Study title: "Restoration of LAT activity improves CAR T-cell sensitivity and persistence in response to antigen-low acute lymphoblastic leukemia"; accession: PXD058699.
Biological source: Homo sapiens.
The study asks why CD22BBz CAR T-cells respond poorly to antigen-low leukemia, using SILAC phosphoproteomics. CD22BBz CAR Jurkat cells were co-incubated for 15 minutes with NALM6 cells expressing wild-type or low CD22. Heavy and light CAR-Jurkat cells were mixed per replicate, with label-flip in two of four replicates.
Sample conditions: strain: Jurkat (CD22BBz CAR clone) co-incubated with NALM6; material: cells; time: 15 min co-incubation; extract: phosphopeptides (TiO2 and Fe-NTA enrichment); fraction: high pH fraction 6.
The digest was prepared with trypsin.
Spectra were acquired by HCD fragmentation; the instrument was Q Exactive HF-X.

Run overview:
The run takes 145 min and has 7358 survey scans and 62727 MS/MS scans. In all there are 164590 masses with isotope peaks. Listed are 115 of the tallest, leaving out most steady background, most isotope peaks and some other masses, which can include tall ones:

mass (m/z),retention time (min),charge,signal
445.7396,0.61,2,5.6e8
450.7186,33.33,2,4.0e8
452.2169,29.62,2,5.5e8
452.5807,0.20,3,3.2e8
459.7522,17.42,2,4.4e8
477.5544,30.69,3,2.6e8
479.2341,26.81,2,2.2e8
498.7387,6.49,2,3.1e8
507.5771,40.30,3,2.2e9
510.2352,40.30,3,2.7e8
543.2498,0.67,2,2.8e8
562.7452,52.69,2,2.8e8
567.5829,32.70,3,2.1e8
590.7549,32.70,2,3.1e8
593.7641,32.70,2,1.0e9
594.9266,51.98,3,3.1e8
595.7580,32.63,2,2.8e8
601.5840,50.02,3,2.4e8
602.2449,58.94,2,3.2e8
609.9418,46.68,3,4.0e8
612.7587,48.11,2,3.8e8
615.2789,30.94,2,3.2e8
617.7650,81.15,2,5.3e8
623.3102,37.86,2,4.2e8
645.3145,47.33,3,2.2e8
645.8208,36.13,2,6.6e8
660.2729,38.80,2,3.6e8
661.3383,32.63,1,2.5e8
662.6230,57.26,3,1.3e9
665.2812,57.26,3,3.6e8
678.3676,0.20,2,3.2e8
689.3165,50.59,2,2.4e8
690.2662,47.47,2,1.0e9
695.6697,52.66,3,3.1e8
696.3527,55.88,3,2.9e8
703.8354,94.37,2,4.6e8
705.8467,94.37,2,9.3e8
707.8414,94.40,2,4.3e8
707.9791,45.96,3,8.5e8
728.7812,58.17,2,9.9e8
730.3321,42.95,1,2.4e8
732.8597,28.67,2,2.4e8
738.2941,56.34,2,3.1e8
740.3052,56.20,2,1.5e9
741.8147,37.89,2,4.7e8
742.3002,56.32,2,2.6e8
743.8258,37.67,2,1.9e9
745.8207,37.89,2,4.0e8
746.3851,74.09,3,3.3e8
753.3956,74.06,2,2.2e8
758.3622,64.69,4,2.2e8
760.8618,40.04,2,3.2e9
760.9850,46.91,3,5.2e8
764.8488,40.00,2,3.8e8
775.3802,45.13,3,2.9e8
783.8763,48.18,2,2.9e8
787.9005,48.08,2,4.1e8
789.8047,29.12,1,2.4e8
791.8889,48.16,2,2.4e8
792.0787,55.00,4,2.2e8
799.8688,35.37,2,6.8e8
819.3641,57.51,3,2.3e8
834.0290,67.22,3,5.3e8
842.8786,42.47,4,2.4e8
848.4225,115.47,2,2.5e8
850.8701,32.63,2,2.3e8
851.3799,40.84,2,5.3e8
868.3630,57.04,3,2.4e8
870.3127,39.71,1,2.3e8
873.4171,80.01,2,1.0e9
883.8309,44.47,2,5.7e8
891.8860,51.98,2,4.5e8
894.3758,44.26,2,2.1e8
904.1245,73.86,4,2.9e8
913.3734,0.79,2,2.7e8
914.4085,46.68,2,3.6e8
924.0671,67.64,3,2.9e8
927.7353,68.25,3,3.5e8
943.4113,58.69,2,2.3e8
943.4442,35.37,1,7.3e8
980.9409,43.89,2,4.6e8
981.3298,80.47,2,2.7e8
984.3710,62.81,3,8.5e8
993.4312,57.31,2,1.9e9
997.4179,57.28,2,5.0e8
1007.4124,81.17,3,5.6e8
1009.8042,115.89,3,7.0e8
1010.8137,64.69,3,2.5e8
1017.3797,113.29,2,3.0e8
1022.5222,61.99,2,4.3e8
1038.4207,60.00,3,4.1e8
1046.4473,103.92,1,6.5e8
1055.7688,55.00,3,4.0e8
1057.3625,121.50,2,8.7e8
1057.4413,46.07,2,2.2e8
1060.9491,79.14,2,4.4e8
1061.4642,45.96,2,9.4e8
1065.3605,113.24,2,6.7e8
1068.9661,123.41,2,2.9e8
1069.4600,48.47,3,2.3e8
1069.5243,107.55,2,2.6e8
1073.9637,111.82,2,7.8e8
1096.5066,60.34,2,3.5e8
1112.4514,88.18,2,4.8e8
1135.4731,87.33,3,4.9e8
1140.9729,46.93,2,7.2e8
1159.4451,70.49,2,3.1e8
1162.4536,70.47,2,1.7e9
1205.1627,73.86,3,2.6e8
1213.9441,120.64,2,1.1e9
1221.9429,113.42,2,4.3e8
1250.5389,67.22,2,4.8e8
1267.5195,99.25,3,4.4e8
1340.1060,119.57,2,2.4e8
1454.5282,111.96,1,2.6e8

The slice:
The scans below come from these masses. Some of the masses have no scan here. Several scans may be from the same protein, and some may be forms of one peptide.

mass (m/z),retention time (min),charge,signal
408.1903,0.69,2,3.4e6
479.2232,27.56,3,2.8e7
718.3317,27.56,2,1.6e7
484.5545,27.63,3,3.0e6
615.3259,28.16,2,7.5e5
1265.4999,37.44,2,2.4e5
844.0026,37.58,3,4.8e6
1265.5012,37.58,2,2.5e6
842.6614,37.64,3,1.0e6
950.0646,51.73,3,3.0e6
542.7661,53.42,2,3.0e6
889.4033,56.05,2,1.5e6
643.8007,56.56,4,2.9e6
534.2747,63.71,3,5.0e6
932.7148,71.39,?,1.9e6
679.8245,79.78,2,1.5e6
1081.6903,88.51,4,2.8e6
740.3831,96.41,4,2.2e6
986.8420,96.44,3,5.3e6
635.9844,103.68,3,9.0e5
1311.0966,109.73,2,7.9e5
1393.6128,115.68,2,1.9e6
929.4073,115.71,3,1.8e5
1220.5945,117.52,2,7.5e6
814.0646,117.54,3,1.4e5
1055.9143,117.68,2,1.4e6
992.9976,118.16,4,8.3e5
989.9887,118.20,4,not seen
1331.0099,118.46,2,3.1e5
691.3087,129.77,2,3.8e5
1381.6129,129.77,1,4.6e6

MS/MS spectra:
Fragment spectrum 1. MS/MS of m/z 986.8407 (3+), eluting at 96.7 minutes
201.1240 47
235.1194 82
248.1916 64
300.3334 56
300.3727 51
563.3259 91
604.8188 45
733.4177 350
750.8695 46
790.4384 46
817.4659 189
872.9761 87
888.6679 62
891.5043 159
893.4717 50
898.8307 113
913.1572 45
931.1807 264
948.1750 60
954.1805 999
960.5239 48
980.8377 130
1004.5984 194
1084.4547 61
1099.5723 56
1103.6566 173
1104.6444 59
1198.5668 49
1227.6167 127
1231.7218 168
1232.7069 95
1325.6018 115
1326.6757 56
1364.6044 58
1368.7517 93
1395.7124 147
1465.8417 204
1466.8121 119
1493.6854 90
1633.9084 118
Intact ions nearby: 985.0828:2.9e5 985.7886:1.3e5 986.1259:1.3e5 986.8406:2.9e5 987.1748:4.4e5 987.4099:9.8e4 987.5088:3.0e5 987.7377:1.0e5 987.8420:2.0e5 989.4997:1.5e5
Fragment assignments: 563.33 -> y5, 790.44 -> y7 +NL, 891.50 -> y8 +T, 1004.60 -> y9 +I, 1103.66 -> y10 +V, 1231.72 -> y11 +Q, 1368.75 -> y12 +H, 1465.84 -> y13 +P, 733.42 -> y13++, 1633.91 -> y15 +PA, 817.47 -> y15++, 898.83 -> y23+++, 931.18 -> y24+++ +P, 1084.45 -> b8, 1325.60 -> b10 +LQ, 1493.69 -> b12 +PA, 872.98 -> y16-NH3++, 1099.57 -> b9-H3PO4, 1227.62 -> b10-H3PO4, 1395.71 -> b12-H3PO4, 954.18 -> prec-H3PO4+++, 980.84 -> prec-H2O+++, 235.12 -> int(PH)
Possible sequences:
  S(+79.97)PNR(+6.02)EWEVLQPAPHQVITNLPEGVR(+6.02) (0.90)

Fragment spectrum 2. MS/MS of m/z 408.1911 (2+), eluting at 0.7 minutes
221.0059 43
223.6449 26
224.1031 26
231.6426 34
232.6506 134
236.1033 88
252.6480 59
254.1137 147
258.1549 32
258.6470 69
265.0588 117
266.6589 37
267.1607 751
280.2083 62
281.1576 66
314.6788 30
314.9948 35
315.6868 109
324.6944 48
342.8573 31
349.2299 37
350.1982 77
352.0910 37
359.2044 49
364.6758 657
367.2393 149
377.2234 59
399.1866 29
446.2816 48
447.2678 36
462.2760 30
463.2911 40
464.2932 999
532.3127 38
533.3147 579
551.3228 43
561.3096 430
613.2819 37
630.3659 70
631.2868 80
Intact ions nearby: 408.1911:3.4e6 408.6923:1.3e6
Fragment assignments: 280.21 -> y2 +VR(+6.02), 367.24 -> y3 +S, 464.29 -> y4 +P, 232.65 -> y4++, 631.29 -> y5 +S(+79.97), 364.68 -> y6++ +P, 352.09 -> b3 +SPS(+79.97), 349.23 -> y3-H2O, 446.28 -> y4-H2O, 447.27 -> y4-NH3, 223.64 -> y4-H2O++, 533.31 -> y5-H3PO4, 613.28 -> y5-H2O, 267.16 -> y5-H3PO4++, 630.37 -> y6-H3PO4, 315.69 -> y6-H3PO4++, 254.11 -> b3-H3PO4, 359.20 -> prec-H3PO4++, 399.19 -> prec-H2O++, 265.06 -> int(PS(+79.97))
Possible sequences:
  SPS(+79.97)PSVR(+6.02) (0.99)

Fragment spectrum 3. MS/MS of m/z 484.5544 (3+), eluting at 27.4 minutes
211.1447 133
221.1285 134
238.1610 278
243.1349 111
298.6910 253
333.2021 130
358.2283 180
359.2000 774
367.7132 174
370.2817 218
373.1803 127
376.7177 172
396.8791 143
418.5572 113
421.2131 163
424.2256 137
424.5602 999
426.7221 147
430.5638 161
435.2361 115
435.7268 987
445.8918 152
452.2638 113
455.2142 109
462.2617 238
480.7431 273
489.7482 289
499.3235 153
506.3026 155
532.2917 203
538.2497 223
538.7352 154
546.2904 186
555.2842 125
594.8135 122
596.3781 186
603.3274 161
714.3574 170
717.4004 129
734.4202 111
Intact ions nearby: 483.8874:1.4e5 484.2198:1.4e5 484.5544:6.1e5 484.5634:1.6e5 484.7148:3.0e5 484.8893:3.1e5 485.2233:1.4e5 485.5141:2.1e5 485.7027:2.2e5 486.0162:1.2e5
Fragment assignments: 238.16 -> y2 +GR(+6.02), 370.28 -> y3 +K(+4.03), 499.32 -> y4 +E, 596.38 -> y5 +P, 298.69 -> y5++, 333.20 -> y6-H3PO4++, 376.72 -> y7-H3PO4++, 538.74 -> y9-H2O++, 538.25 -> b5-CH4SO, 455.21 -> int(PIED)
Possible sequences:
  M(+15.99)PIEDSS(+79.97)PEK(+4.03)GR(+6.02) (0.90)
  M(+15.99)PIEDS(+79.97)SPEK(+4.03)GR(+6.02) (0.10)
The site of the modification is ambiguous.

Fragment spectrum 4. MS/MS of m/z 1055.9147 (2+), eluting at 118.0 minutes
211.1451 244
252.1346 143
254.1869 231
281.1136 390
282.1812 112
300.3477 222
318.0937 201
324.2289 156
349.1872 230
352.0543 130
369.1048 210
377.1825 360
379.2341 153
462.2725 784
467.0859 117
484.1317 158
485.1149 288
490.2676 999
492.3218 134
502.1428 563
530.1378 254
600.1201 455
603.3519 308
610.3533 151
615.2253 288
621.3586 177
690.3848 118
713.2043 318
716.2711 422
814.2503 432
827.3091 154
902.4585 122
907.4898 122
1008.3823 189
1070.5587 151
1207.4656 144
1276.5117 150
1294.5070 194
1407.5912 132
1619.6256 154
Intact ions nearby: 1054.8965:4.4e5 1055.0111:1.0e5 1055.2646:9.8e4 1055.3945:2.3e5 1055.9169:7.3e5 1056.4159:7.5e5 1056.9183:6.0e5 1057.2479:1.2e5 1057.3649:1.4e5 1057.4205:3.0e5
Fragment assignments: 621.36 -> b6, 907.49 -> b9 +SAQ, 1070.56 -> b10 +Y, 318.09 -> y3-H3PO4, 600.12 -> y5-H3PO4, 713.20 -> y6-H3PO4, 814.25 -> y7-H3PO4, 377.18 -> b4-H2O, 490.27 -> b5-H2O, 603.35 -> b6-H2O, 690.38 -> b7-H2O, 282.18 -> int(APL), 324.23 -> int(PLL), 379.23 -> int(PAPL), 492.32 -> int(PAPLL), 610.35 -> int(PLLSAQ)
Possible sequences:
  EPAPLLSAQYETLS(+79.97)DS(+79.97)DD (0.85)

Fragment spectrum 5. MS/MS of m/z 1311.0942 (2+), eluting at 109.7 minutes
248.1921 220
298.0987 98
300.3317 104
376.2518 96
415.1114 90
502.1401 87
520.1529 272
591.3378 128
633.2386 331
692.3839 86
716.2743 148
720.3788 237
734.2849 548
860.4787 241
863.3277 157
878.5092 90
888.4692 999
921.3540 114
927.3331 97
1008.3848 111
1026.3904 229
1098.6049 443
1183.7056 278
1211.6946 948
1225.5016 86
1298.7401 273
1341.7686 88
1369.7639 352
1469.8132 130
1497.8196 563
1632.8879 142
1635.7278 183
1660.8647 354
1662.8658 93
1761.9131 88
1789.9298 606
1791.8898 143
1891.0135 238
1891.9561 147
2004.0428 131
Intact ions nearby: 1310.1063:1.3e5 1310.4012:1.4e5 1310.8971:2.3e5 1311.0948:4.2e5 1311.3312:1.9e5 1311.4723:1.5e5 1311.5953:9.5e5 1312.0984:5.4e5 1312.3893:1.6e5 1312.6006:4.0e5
Fragment assignments: 591.34 -> b4, 720.38 -> b5 +E, 888.47 -> b7 +PA, 1098.60 -> b9 +PL, 1211.69 -> b10 +L, 1298.74 -> b11 +S, 1369.76 -> b12 +A, 1497.82 -> b13 +Q, 1660.86 -> b14 +Y, 1789.93 -> b15 +E, 2004.04 -> b17 +TL, 520.15 -> y5-H3PO4, 633.24 -> y6-H3PO4, 734.28 -> y7-H3PO4, 863.33 -> y8-H3PO4, 1026.39 -> y9-H3PO4, 1225.50 -> y11-H3PO4, 1635.73 -> y15-H3PO4, 692.38 -> a5, 860.48 -> a7, 1341.77 -> a12, 1632.89 -> a14
Possible sequences:
  IWER(+6.02)EPAPLLSAQYETLS(+79.97)DSDD (0.50)
  IWER(+6.02)EPAPLLSAQYETLSDS(+79.97)DD (0.45)
The site of the modification is ambiguous.

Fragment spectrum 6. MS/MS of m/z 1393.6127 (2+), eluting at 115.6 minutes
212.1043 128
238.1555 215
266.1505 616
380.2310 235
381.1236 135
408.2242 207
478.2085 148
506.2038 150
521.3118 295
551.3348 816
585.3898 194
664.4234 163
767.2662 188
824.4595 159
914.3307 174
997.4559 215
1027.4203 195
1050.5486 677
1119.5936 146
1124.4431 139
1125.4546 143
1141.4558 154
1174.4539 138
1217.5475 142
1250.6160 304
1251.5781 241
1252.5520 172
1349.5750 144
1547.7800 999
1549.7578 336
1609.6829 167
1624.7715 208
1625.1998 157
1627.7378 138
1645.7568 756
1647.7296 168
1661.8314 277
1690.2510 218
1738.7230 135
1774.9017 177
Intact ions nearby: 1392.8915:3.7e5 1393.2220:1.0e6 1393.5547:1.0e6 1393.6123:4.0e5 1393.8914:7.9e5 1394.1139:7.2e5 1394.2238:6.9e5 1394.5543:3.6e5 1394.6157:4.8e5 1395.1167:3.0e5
Fragment assignments: 551.33 -> y5, 664.42 -> y6 +L, 824.46 -> y7 +C(+57.02), 1050.55 -> y9 +PE, 1217.55 -> y10 +S(+79.97), 1645.76 -> y14, 767.27 -> b7, 914.33 -> b8 +F, 1027.42 -> b9 +L, 1141.46 -> b10 +N, 1250.62 -> y11-H3PO4, 1547.78 -> y14-H3PO4, 1627.74 -> y14-H2O, 1661.83 -> y15-H3PO4, 1774.90 -> y16-H3PO4, 1251.58 -> y22-H3PO4++, 1124.44 -> b10-NH3, 212.10 -> int(NP), 381.12 -> int(C(+57.02)GY), 1125.45 -> b10-NH3 M+1
Possible sequences:
  GEEAC(+57.02)GYFLNPSLMS(+79.97)PEC(+57.02)LPTTTK(+4.03) (0.90)

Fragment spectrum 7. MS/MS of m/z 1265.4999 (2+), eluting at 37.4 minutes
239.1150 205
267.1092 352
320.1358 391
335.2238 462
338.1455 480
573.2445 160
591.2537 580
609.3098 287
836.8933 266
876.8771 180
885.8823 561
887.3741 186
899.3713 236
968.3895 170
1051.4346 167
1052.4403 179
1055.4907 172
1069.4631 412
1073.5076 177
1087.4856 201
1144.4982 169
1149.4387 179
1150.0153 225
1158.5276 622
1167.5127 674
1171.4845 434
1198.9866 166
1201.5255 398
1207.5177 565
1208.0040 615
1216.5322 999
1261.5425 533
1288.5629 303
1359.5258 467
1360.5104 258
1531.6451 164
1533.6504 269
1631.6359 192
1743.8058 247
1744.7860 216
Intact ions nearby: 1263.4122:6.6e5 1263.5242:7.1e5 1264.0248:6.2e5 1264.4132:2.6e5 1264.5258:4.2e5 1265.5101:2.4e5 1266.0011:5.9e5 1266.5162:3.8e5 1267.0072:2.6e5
Fragment assignments: 335.22 -> y3 +PSK(+4.03), 1359.53 -> y12, 1631.64 -> y15 +SGQ, 267.11 -> b2 +HE, 338.15 -> b3 +A, 899.37 -> b8, 1171.48 -> b11 +SGQ, 1261.54 -> y12-H3PO4, 1533.65 -> y15-H3PO4, 1743.81 -> y17-H3PO4, 320.14 -> b3-H2O, 591.25 -> b6-H3PO4, 968.39 -> b9-H2O, 1073.51 -> b11-H3PO4, 239.12 -> a2
Possible sequences:
  HEAPSS(+79.97)PISGQPC(+57.02)GDDQNAS(+79.97)PSK(+4.03) (0.70)
  HEAPS(+79.97)SPISGQPC(+57.02)GDDQNAS(+79.97)PSK(+4.03) (0.20)
The site of the modification is ambiguous.

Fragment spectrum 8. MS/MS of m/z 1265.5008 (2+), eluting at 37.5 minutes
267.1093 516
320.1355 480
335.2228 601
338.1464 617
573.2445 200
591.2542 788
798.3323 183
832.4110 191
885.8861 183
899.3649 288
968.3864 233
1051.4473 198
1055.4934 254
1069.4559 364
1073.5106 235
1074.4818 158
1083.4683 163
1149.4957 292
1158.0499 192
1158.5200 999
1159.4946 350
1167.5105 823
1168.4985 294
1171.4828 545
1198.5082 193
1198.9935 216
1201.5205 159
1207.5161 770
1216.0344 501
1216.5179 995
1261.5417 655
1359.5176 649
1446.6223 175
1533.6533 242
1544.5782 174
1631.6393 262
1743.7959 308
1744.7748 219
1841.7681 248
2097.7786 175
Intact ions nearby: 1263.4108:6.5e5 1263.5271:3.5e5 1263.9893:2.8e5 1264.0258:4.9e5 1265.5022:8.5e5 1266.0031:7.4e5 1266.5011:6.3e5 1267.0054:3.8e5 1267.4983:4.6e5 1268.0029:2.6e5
Fragment assignments: 335.22 -> y3 +PSK(+4.03), 1359.52 -> y12, 1631.64 -> y15 +SGQ, 1841.77 -> y17 +PI, 267.11 -> b2 +HE, 338.15 -> b3 +A, 899.36 -> b8, 1171.48 -> b11 +SGQ, 798.33 -> y7-NH3, 832.41 -> y8-H3PO4, 1261.54 -> y12-H3PO4, 1446.62 -> y14-H3PO4, 1533.65 -> y15-H3PO4, 1743.80 -> y17-H3PO4, 1083.47 -> y21-H3PO4++, 320.14 -> b3-H2O, 591.25 -> b6-H3PO4, 968.39 -> b9-H2O, 1073.51 -> b11-H3PO4, 2097.78 -> b20-H3PO4, 1216.52 -> prec-H3PO4++
Possible sequences:
  HEAPSS(+79.97)PISGQPC(+57.02)GDDQNAS(+79.97)PSK(+4.03) (0.70)
  HEAPS(+79.97)SPISGQPC(+57.02)GDDQNAS(+79.97)PSK(+4.03) (0.20)
The site of the modification is ambiguous.

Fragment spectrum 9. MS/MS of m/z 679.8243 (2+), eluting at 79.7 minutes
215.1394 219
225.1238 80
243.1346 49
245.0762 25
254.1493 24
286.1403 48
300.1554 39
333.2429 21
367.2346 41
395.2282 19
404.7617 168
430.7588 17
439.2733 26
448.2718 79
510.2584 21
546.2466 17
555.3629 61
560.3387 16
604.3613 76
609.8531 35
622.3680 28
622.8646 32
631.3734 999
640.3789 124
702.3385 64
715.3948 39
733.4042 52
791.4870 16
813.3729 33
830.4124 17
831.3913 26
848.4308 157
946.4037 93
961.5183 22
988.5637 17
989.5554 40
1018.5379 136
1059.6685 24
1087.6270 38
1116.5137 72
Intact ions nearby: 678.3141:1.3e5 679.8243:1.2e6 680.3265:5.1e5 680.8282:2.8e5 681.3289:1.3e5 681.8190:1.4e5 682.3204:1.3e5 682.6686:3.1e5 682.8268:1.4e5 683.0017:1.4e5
Fragment assignments: 546.25 -> y4, 702.34 -> y6 +GV, 946.40 -> y8 +DE, 1116.51 -> y10 +GL, 243.13 -> b2 +EL, 300.16 -> b3 +G, 333.24 -> y3-H3PO4, 448.27 -> y4-H3PO4, 604.36 -> y6-H3PO4, 733.40 -> y7-H3PO4, 813.37 -> y7-H2O, 848.43 -> y8-H3PO4, 961.52 -> y9-H3PO4, 1018.54 -> y10-H3PO4, 225.12 -> b2-H2O, 395.23 -> b4-H2O, 510.26 -> b5-H2O, 215.14 -> a2, 245.08 -> int(DE), 286.14 -> int(GLD)
Possible sequences:
  ELGLDEGVDS(+79.97)LK(+4.03) (0.99)

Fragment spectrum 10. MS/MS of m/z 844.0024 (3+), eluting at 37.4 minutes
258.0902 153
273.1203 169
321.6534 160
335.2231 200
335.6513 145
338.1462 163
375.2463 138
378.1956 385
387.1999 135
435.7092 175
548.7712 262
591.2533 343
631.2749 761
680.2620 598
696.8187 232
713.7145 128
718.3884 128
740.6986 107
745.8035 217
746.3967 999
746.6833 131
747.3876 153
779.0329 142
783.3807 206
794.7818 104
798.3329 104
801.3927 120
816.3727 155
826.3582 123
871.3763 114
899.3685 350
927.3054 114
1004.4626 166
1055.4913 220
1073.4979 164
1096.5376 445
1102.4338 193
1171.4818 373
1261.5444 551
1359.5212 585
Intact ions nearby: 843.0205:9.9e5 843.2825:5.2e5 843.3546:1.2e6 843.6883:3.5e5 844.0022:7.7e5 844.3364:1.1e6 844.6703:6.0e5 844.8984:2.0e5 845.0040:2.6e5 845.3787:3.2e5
Fragment assignments: 335.22 -> y3 +PSK(+4.03), 1102.43 -> y10, 1359.52 -> y12 +PC(+57.02), 680.26 -> y12++, 338.15 -> b3 +HEA, 899.37 -> b8, 1171.48 -> b11 +SGQ, 798.33 -> y7-NH3, 1004.46 -> y10-H3PO4, 1261.54 -> y12-H3PO4, 631.27 -> y12-H3PO4++, 591.25 -> b6-H3PO4, 801.39 -> b8-H3PO4, 1073.50 -> b11-H3PO4, 871.38 -> a8, 258.09 -> int(PC(+57.02)), 273.12 -> int(SGQ)
Possible sequences:
  HEAPSS(+79.97)PISGQPC(+57.02)GDDQNAS(+79.97)PSK(+4.03) (0.70)
  HEAPS(+79.97)SPISGQPC(+57.02)GDDQNAS(+79.97)PSK(+4.03) (0.20)
The site of the modification is ambiguous.

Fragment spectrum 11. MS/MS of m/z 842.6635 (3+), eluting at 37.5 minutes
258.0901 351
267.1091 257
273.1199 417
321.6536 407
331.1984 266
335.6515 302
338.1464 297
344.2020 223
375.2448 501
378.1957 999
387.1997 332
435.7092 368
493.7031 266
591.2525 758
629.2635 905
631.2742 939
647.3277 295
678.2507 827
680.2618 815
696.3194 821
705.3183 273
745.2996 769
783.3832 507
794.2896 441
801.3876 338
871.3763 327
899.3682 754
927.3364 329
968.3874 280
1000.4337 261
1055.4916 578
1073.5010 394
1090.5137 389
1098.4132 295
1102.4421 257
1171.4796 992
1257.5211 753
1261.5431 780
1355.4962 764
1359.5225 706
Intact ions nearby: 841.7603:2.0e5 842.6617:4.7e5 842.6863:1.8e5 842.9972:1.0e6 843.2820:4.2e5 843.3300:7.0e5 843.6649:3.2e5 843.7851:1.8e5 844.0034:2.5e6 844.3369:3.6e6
Fragment assignments: 331.20 -> y3 +PSK, 1098.41 -> y10, 1355.50 -> y12 +PC(+57.02), 678.25 -> y12++, 267.11 -> b2 +HE, 338.15 -> b3 +A, 899.37 -> b8, 493.70 -> b9++ +S, 1171.48 -> b11 +GQ, 1000.43 -> y10-H3PO4, 1257.52 -> y12-H3PO4, 629.26 -> y12-H3PO4++, 591.25 -> b6-H3PO4, 801.39 -> b8-H3PO4, 968.39 -> b9-H2O, 1073.50 -> b11-H3PO4, 871.38 -> a8, 258.09 -> int(PC(+57.02)), 273.12 -> int(SGQ)
Possible sequences:
  HEAPSS(+79.97)PISGQPC(+57.02)GDDQNAS(+79.97)PSK (0.70)
  HEAPS(+79.97)SPISGQPC(+57.02)GDDQNAS(+79.97)PSK (0.20)
The site of the modification is ambiguous.

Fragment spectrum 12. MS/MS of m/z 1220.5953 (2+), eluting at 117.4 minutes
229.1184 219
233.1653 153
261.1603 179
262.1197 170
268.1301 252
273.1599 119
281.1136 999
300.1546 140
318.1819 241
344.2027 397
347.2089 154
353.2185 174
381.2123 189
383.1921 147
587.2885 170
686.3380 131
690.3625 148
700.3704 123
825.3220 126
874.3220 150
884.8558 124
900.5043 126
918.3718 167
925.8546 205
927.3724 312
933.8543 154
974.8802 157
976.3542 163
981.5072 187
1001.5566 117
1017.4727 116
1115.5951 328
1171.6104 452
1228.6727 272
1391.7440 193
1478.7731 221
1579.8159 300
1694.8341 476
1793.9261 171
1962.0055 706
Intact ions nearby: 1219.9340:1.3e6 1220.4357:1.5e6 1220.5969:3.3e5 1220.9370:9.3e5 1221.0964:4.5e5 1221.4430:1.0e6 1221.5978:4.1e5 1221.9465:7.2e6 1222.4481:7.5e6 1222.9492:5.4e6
Fragment assignments: 344.20 -> y2 +YR(+6.02), 587.29 -> y4 +QD, 700.37 -> y5 +I, 900.50 -> y7 +SL, 1001.56 -> y8 +T, 1115.60 -> y9 +N, 1228.67 -> y10 +I, 1391.74 -> y11 +Y, 1478.77 -> y12 +S, 1579.82 -> y13 +T, 1694.83 -> y14 +D, 1793.93 -> y15 +V, 1962.01 -> y17 +PA, 981.51 -> y17++, 268.13 -> b3-H3PO4, 381.21 -> b4-H3PO4, 1171.61 -> prec-H3PO4++
Possible sequences:
  T(+79.97)PSLPAVDTSYINTSLIQDYR(+6.02) (0.85)
  TPS(+79.97)LPAVDTSYINTSLIQDYR(+6.02) (0.15)
The site of the modification is ambiguous.

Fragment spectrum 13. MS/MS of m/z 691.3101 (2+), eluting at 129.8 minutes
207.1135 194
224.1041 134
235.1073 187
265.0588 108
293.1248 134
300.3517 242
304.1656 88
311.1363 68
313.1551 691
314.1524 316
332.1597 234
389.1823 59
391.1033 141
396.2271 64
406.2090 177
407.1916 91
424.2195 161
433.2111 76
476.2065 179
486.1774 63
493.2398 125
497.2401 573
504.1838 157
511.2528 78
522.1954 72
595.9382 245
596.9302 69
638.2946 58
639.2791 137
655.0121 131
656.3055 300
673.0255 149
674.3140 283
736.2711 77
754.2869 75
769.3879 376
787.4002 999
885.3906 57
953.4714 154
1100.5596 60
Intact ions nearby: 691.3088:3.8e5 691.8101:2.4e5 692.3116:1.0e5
Fragment assignments: 313.16 -> y2 +FF, 497.24 -> y4 +PS, 265.06 -> b2 +S(+79.97)P, 522.20 -> b5 +GSI, 224.10 -> b3-H3PO4, 311.14 -> b4-H3PO4, 391.10 -> b4-H2O, 424.22 -> b5-H3PO4, 504.18 -> b5-H2O, 511.25 -> b6-H3PO4, 674.31 -> b7-H3PO4, 754.29 -> b7-H2O, 787.40 -> b8-H3PO4, 207.11 -> int(SF-CO), 235.11 -> int(SF), 314.15 -> int(PSF-H2O), 332.16 -> int(PSF)
Possible sequences:
  S(+79.97)PGSISYLPSFF (0.98)

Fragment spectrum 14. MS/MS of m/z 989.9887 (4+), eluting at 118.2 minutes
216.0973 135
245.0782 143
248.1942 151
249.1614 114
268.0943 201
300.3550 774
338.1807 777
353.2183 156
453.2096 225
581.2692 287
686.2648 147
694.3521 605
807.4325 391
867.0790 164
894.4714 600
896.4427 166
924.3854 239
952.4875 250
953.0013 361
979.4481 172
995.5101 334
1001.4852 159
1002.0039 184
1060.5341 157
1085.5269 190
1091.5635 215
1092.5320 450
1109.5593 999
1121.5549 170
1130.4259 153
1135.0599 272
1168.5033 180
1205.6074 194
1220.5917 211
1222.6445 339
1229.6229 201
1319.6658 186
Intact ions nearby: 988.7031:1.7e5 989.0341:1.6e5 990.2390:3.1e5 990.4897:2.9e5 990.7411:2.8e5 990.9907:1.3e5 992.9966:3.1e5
Fragment assignments: 338.18 -> y2 +YR, 453.21 -> y3 +D, 581.27 -> y4 +Q, 694.35 -> y5 +I, 807.43 -> y6 +L, 894.47 -> y7 +S, 995.51 -> y8 +T, 1109.56 -> y9 +N, 1222.64 -> y10 +I, 1001.49 -> b18++, 1085.53 -> b20++ +PA, 1135.06 -> b21++ +V, 1092.53 -> y9-NH3, 1205.61 -> y10-NH3, 353.22 -> b4-H3PO4, 952.49 -> b18-H3PO4++, 216.10 -> int(NT)
Possible sequences:
  GILS(+79.97)LPHQAS(+79.97)PVSRTPSLPAVDTSYINTSLIQDYR (0.35)
  GILSLPHQAS(+79.97)PVSRT(+79.97)PSLPAVDTSYINTSLIQDYR (0.20)
  GILS(+79.97)LPHQASPVSRT(+79.97)PSLPAVDTSYINTSLIQDYR (0.10)
  GILSLPHQAS(+79.97)PVS(+79.97)RTPSLPAVDTSYINTSLIQDYR (0.10)
The site of the modification is ambiguous.

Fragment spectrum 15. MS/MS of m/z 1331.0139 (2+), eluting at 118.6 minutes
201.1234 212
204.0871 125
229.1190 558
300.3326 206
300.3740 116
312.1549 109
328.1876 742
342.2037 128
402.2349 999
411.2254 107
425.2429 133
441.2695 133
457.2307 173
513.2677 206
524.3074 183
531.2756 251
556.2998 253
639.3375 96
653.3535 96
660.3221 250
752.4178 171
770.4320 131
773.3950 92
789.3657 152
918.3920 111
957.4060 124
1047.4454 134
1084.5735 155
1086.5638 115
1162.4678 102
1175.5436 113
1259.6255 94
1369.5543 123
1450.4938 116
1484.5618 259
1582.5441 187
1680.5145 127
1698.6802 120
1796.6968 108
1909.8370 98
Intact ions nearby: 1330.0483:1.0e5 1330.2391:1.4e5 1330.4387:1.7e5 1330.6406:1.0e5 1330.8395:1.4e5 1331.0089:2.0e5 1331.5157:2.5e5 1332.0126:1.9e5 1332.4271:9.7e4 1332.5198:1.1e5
Fragment assignments: 402.23 -> y4, 531.28 -> y5 +E, 660.32 -> y6 +E, 789.37 -> y7 +E, 1047.45 -> y9 +EE, 1162.47 -> y10 +D, 229.12 -> b2 +VE, 328.19 -> b3 +V, 441.27 -> b4 +I, 556.30 -> b5 +D, 770.43 -> b7 +LT, 513.27 -> y5-H2O, 1680.51 -> y14-H3PO4, 752.42 -> b7-H2O, 201.12 -> a2, 342.20 -> int(EVI), 457.23 -> int(EVID)
Possible sequences:
  VEVIDLTIDS(+79.97)S(+79.97)S(+79.97)DEEEEEPSAK (0.90)

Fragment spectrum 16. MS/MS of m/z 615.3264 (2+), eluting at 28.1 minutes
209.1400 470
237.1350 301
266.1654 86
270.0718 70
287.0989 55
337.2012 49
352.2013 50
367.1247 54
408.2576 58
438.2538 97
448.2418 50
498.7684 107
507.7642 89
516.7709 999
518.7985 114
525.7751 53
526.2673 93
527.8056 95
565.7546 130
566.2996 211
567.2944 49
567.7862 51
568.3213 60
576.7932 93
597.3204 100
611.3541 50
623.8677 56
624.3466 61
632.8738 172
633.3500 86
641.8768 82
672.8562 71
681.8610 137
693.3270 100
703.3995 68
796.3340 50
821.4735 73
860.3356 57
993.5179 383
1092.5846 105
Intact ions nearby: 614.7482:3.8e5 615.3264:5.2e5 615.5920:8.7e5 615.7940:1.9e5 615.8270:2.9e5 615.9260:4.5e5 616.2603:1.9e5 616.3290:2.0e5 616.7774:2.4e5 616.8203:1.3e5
Fragment assignments: 266.17 -> y2 +DK(+4.03), 337.20 -> y3 +A, 438.25 -> y4 +T, 821.47 -> y8, 993.52 -> y10 +GD, 1092.58 -> y11 +V, 237.14 -> b2 +HV, 693.33 -> b7, 633.35 -> y6-H2O, 209.14 -> a2
Possible sequences:
  HVGDLGNVTADK(+4.03) (0.99)

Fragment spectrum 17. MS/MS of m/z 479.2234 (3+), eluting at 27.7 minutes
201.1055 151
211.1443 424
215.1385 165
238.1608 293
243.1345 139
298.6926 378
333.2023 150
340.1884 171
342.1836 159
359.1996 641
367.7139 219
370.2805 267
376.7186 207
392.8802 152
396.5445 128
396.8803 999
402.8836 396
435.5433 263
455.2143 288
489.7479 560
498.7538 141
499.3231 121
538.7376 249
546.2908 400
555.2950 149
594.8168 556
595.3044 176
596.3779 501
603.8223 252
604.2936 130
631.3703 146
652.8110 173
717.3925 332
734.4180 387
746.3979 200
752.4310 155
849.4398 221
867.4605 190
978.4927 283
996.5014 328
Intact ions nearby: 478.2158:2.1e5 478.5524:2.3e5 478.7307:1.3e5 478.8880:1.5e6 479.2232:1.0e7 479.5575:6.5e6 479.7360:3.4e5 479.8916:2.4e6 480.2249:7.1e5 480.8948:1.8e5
Against scan 3, the neutral mass is about 15.99 Da lighter. Shared peaks include that scan's y2, y3, y4, y5 and y5++.
Fragment assignments: 238.16 -> y2 +GR(+6.02), 370.28 -> y3 +K(+4.03), 499.32 -> y4 +E, 596.38 -> y5 +P, 298.69 -> y5++, 652.81 -> y11++, 435.54 -> y11+++, 342.18 -> b3 +MPI, 333.20 -> y6-H3PO4++, 752.43 -> y7-H3PO4, 376.72 -> y7-H3PO4++, 867.46 -> y8-H3PO4, 996.50 -> y9-H3PO4, 498.75 -> y9-H3PO4++, 538.74 -> y9-H2O++, 555.30 -> y10-H3PO4++, 603.82 -> y11-H3PO4++, 201.11 -> a2, 340.19 -> int(PIE), 455.21 -> int(PIED)
Possible sequences:
  MPIEDSS(+79.97)PEK(+4.03)GR(+6.02) (0.95)

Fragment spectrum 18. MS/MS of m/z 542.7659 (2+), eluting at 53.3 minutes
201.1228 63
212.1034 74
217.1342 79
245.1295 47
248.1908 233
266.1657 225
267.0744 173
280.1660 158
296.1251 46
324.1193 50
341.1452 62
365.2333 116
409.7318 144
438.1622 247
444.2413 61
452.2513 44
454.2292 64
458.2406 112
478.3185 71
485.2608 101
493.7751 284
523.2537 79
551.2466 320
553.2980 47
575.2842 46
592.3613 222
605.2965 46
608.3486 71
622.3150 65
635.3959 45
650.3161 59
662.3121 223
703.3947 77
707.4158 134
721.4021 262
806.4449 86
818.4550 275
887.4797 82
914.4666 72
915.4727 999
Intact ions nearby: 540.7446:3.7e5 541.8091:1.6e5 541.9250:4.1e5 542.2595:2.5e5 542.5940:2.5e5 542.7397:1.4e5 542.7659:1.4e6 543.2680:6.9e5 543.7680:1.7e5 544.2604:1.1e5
Fragment assignments: 266.17 -> y2 +DK(+4.03), 365.23 -> y3 +V, 478.32 -> y4 +L, 592.36 -> y5 +N, 721.40 -> y6 +E, 818.46 -> y7 +P, 409.73 -> y7++, 267.07 -> b2 +VS(+79.97), 703.39 -> y6-H2O, 887.48 -> y8-H3PO4, 444.24 -> y8-H3PO4++, 622.32 -> b6-H3PO4, 493.78 -> prec-H3PO4++, 341.15 -> int(PEN), 454.23 -> int(PENL), 553.30 -> int(PENLV)
Possible sequences:
  VS(+79.97)PENLVDK(+4.03) (0.99)

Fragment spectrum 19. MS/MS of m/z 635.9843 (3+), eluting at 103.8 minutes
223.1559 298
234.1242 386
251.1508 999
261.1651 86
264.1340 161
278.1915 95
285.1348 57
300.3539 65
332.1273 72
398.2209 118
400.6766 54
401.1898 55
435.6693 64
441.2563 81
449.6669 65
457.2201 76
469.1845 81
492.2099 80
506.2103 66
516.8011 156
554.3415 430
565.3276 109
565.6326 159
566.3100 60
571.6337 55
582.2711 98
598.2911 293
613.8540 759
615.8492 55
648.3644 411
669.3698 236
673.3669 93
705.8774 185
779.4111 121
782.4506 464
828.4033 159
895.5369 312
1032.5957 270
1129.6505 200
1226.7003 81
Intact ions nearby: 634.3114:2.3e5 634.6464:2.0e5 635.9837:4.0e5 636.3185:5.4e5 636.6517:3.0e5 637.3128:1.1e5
Fragment assignments: 278.19 -> y2 +PR(+6.02), 441.26 -> y3 +Y, 554.34 -> y4 +I, 669.37 -> y5 +D, 782.45 -> y6 +L, 895.54 -> y7 +L, 1032.60 -> y8 +H, 516.80 -> y8++, 1129.65 -> y9 +P, 565.33 -> y9++, 1226.70 -> y10 +P, 613.85 -> y10++, 828.40 -> y13++ +FDS(+79.97), 598.29 -> y14+++ +H, 251.15 -> b2 +LH, 398.22 -> b3 +F, 506.21 -> b8++, 261.17 -> y2-NH3, 648.36 -> y11-H3PO4++, 705.88 -> y12-H3PO4++, 779.41 -> y13-H3PO4++, 582.27 -> b5-H3PO4, 457.22 -> b8-H3PO4++, 223.16 -> a2, 285.13 -> int(HF), 673.37 -> int(PPHLLD)
Possible sequences:
  LHFDS(+79.97)PPHLLDIYPR(+6.02) (0.99)

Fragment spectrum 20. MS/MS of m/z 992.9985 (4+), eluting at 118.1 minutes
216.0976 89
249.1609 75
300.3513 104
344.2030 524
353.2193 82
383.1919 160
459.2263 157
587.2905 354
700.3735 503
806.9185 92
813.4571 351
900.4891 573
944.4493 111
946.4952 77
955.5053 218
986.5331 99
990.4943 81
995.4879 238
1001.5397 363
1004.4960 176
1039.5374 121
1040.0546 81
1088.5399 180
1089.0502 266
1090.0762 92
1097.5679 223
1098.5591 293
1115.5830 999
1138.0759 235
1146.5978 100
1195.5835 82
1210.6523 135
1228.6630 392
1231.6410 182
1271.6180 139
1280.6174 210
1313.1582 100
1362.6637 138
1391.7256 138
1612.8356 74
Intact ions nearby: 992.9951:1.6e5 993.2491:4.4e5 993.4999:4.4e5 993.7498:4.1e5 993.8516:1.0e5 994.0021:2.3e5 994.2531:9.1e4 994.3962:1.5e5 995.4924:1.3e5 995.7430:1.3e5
Fragment assignments: 344.20 -> y2 +YR(+6.02), 459.23 -> y3 +D, 587.29 -> y4 +Q, 700.37 -> y5 +I, 813.46 -> y6 +L, 900.49 -> y7 +S, 1001.54 -> y8 +T, 1115.58 -> y9 +N, 1228.66 -> y10 +I, 1391.73 -> y11 +Y, 1004.50 -> b18++, 1088.54 -> b20++ +PA, 1138.08 -> b21++ +V, 1195.58 -> b22++ +D, 1097.57 -> y9-H2O, 1098.56 -> y9-NH3, 1210.65 -> y10-H2O, 353.22 -> b4-H3PO4, 1612.84 -> b15-H3PO4, 806.92 -> b15-H3PO4++, 955.51 -> b18-H3PO4++, 995.49 -> b18-H2O++, 1039.54 -> b20-H3PO4++, 1146.60 -> b22-H3PO4++, 1280.62 -> b24-H2O++, 216.10 -> int(NT), 383.19 -> int(PAVD), 1089.05 -> b20++ M+1
Possible sequences:
  GILS(+79.97)LPHQAS(+79.97)PVSR(+6.02)TPSLPAVDTSYINTSLIQDYR(+6.02) (0.25)
  GILSLPHQAS(+79.97)PVS(+79.97)R(+6.02)TPSLPAVDTSYINTSLIQDYR(+6.02) (0.20)
  GILSLPHQAS(+79.97)PVSR(+6.02)T(+79.97)PSLPAVDTSYINTSLIQDYR(+6.02) (0.20)
  GILS(+79.97)LPHQASPVS(+79.97)R(+6.02)TPSLPAVDTSYINTSLIQDYR(+6.02) (0.10)
The site of the modification is ambiguous.

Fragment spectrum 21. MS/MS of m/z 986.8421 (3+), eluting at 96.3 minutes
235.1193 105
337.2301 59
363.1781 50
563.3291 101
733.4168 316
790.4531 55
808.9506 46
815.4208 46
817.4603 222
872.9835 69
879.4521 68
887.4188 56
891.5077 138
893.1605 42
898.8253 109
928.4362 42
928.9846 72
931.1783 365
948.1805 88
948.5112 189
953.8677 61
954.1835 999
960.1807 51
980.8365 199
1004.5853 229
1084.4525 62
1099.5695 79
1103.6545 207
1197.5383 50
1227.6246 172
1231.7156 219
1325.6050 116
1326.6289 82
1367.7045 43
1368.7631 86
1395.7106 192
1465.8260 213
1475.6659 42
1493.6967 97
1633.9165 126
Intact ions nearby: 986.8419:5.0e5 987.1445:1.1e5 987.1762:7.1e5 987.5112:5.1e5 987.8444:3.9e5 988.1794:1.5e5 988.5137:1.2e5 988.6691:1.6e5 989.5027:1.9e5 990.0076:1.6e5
Same precursor as scan 1 and at about the same time. Recurring here: scan 1's y11, y12, y13, y13++, y15, y15++, y23+++ and y24+++.
Fragment assignments: 337.23 -> y3 +GVR(+6.02), 563.33 -> y5 +PE, 790.45 -> y7 +NL, 891.51 -> y8 +T, 1004.59 -> y9 +I, 1103.65 -> y10 +V, 1231.72 -> y11 +Q, 1368.76 -> y12 +H, 1465.83 -> y13 +P, 733.42 -> y13++, 1633.92 -> y15 +PA, 817.46 -> y15++, 898.83 -> y23+++, 931.18 -> y24+++ +P, 1084.45 -> b8, 1197.54 -> b9 +L, 1325.61 -> b10 +Q, 1493.70 -> b12 +PA, 928.44 -> b15++ +PHQ, 808.95 -> y15-NH3++, 872.98 -> y16-NH3++, 887.42 -> b7-H3PO4, 1099.57 -> b9-H3PO4, 1227.62 -> b10-H3PO4, 1395.71 -> b12-H3PO4, 815.42 -> b14-H3PO4++, 879.45 -> b15-H3PO4++, 928.98 -> b16-H3PO4++, 954.18 -> prec-H3PO4+++, 980.84 -> prec-H2O+++, 235.12 -> int(PH), 363.18 -> int(PHQ)
Possible sequences:
  S(+79.97)PNR(+6.02)EWEVLQPAPHQVITNLPEGVR(+6.02) (0.99)

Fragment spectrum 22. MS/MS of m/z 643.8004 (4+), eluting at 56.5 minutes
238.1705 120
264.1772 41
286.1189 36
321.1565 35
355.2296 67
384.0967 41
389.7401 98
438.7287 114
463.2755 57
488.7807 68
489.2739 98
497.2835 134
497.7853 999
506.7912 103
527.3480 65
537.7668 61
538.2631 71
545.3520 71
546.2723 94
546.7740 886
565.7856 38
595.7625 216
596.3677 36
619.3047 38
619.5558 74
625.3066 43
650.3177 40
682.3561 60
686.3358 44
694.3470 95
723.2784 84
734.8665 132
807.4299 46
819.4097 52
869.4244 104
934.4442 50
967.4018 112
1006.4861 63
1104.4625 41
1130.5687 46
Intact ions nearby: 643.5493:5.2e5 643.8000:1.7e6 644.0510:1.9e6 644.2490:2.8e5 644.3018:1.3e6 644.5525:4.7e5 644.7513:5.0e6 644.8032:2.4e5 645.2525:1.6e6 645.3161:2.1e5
Fragment assignments: 238.17 -> y2 +SK(+4.03), 682.36 -> y6, 819.41 -> y7 +H, 934.44 -> y8 +D, 1130.57 -> y10 +PV, 565.79 -> y10++, 686.34 -> y13++ +GPS, 734.87 -> y14++ +P, 264.18 -> b2 +R(+6.02)T, 723.28 -> b5 +S(+79.97)YE, 967.40 -> b7 +PF, 1104.46 -> b8 +H, 463.28 -> y4-NH3, 625.31 -> b5-H3PO4, 869.42 -> b7-H3PO4, 1006.49 -> b8-H3PO4, 619.30 -> prec-H3PO4++++, 619.56 -> prec-H3PO4++++ M+1
Possible sequences:
  R(+6.02)TS(+79.97)YEPFHPGPSPVDHDSLESK(+4.03) (0.80)
  R(+6.02)T(+79.97)SYEPFHPGPSPVDHDSLESK(+4.03) (0.05)
The site of the modification is ambiguous.

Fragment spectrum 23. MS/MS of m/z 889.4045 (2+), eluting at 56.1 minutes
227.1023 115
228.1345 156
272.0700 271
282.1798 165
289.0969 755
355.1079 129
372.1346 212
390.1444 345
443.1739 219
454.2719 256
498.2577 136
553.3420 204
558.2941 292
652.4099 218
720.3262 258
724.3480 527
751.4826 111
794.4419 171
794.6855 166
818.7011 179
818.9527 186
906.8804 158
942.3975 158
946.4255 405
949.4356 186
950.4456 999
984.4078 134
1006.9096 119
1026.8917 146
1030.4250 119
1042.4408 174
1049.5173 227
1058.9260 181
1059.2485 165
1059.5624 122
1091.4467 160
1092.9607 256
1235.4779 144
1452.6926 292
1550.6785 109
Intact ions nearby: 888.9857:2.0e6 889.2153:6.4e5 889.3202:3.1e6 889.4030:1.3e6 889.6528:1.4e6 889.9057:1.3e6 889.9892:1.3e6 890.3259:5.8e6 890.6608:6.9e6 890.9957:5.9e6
Fragment assignments: 454.27 -> y4, 553.34 -> y5 +V, 652.41 -> y6 +V, 751.48 -> y7 +V, 1550.68 -> y14, 228.13 -> b2 +VQ, 1452.69 -> y14-H3PO4
Possible sequences:
  VQGSDS(+79.97)DEEVVVATTR(+6.02) (0.65)
  VQGS(+79.97)DSDEEVVVATTR(+6.02) (0.25)
The site of the modification is ambiguous.

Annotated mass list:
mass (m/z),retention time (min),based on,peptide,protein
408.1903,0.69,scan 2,SPS(+79.97)PSVR(+6.02),NCOR1 (or a close relative)
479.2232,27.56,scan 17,MPIEDSS(+79.97)PEK(+4.03)GR(+6.02),NCOR1
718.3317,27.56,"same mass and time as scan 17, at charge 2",MPIEDSS(+79.97)PEK(+4.03)GR(+6.02),NCOR1
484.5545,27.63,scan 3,M(+15.99)PIEDSS(+79.97)PEK(+4.03)GR(+6.02) (site uncertain),NCOR1
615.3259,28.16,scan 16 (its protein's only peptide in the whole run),HVGDLGNVTADK(+4.03),SOD1 (rests on one peptide)
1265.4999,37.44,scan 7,HEAPSS(+79.97)PISGQPC(+57.02)GDDQNAS(+79.97)PSK(+4.03) (site uncertain),NCOR1
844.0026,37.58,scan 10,HEAPSS(+79.97)PISGQPC(+57.02)GDDQNAS(+79.97)PSK(+4.03) (site uncertain),NCOR1
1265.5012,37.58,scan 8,HEAPSS(+79.97)PISGQPC(+57.02)GDDQNAS(+79.97)PSK(+4.03) (site uncertain),NCOR1
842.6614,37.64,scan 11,HEAPSS(+79.97)PISGQPC(+57.02)GDDQNAS(+79.97)PSK (site uncertain),NCOR1
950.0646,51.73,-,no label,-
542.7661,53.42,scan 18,VS(+79.97)PENLVDK(+4.03),NCOR1
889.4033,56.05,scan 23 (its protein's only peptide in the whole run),VQGSDS(+79.97)DEEVVVATTR(+6.02) (site uncertain),VARS1 (rests on one peptide)
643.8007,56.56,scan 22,R(+6.02)TS(+79.97)YEPFHPGPSPVDHDSLESK(+4.03) (site uncertain),NCOR1
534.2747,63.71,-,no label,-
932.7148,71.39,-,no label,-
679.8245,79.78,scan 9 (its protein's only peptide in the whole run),ELGLDEGVDS(+79.97)LK(+4.03),DNAJC9 (rests on one peptide)
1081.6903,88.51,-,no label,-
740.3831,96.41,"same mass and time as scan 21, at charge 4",S(+79.97)PNR(+6.02)EWEVLQPAPHQVITNLPEGVR(+6.02),NCOR1
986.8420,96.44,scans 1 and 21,S(+79.97)PNR(+6.02)EWEVLQPAPHQVITNLPEGVR(+6.02),NCOR1
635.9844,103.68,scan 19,LHFDS(+79.97)PPHLLDIYPR(+6.02),POC1B
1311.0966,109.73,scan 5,IWER(+6.02)EPAPLLSAQYETLS(+79.97)DSDD (site uncertain),NCOR1
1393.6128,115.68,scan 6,GEEAC(+57.02)GYFLNPSLMS(+79.97)PEC(+57.02)LPTTTK(+4.03),POC1B
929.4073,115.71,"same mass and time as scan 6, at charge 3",GEEAC(+57.02)GYFLNPSLMS(+79.97)PEC(+57.02)LPTTTK(+4.03),POC1B
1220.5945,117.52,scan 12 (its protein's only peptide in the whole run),T(+79.97)PSLPAVDTSYINTSLIQDYR(+6.02) (site uncertain),PIAS1 (rests on one peptide)
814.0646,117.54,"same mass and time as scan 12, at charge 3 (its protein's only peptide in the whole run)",T(+79.97)PSLPAVDTSYINTSLIQDYR(+6.02) (site uncertain),PIAS1 (rests on one peptide)
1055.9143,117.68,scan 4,EPAPLLSAQYETLS(+79.97)DS(+79.97)DD,NCOR1
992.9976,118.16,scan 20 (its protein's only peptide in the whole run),GILS(+79.97)LPHQAS(+79.97)PVSR(+6.02)TPSLPAVDTSYINTSLIQDYR(+6.02) (only a guess),"PIAS1, if the peptide is right (rests on one peptide)"
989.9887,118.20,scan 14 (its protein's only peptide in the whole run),GILS(+79.97)LPHQAS(+79.97)PVSRTPSLPAVDTSYINTSLIQDYR (only a guess),"PIAS1, if the peptide is right (rests on one peptide)"
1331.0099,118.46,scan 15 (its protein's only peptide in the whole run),VEVIDLTIDS(+79.97)S(+79.97)S(+79.97)DEEEEEPSAK,PIAS1 (rests on one peptide)
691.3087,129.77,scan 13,S(+79.97)PGSISYLPSFF,NCOR1
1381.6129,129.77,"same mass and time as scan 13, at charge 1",S(+79.97)PGSISYLPSFF,NCOR1

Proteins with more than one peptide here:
- Scans 1, 2, 3, 4, 5, 7, 8, 10, 11, 13, 17, 18, 21 and 22: 9 peptides of Nuclear receptor corepressor 1 (NCOR1, O75376). These scans cover residues 86-107, 153-175, 999-1023, 1190-1201, 1756-1762, 2119-2127, 2184-2195 and 2419-2440 of its 2440 residues. 1 of the peptides could also come from a close relative.
- Scans 6 and 19: 2 peptides of POC1 centriolar protein homolog B (POC1B, Q8TC44). These scans cover residues 317-331 and 384-407 of its 478 residues.
- Scans 12 and 15: 2 peptides of E3 SUMO-protein ligase PIAS1 (PIAS1, O75925). These scans cover residues 457-478 and 508-528 of its 651 residues. Scans 14 and 20 may belong here too.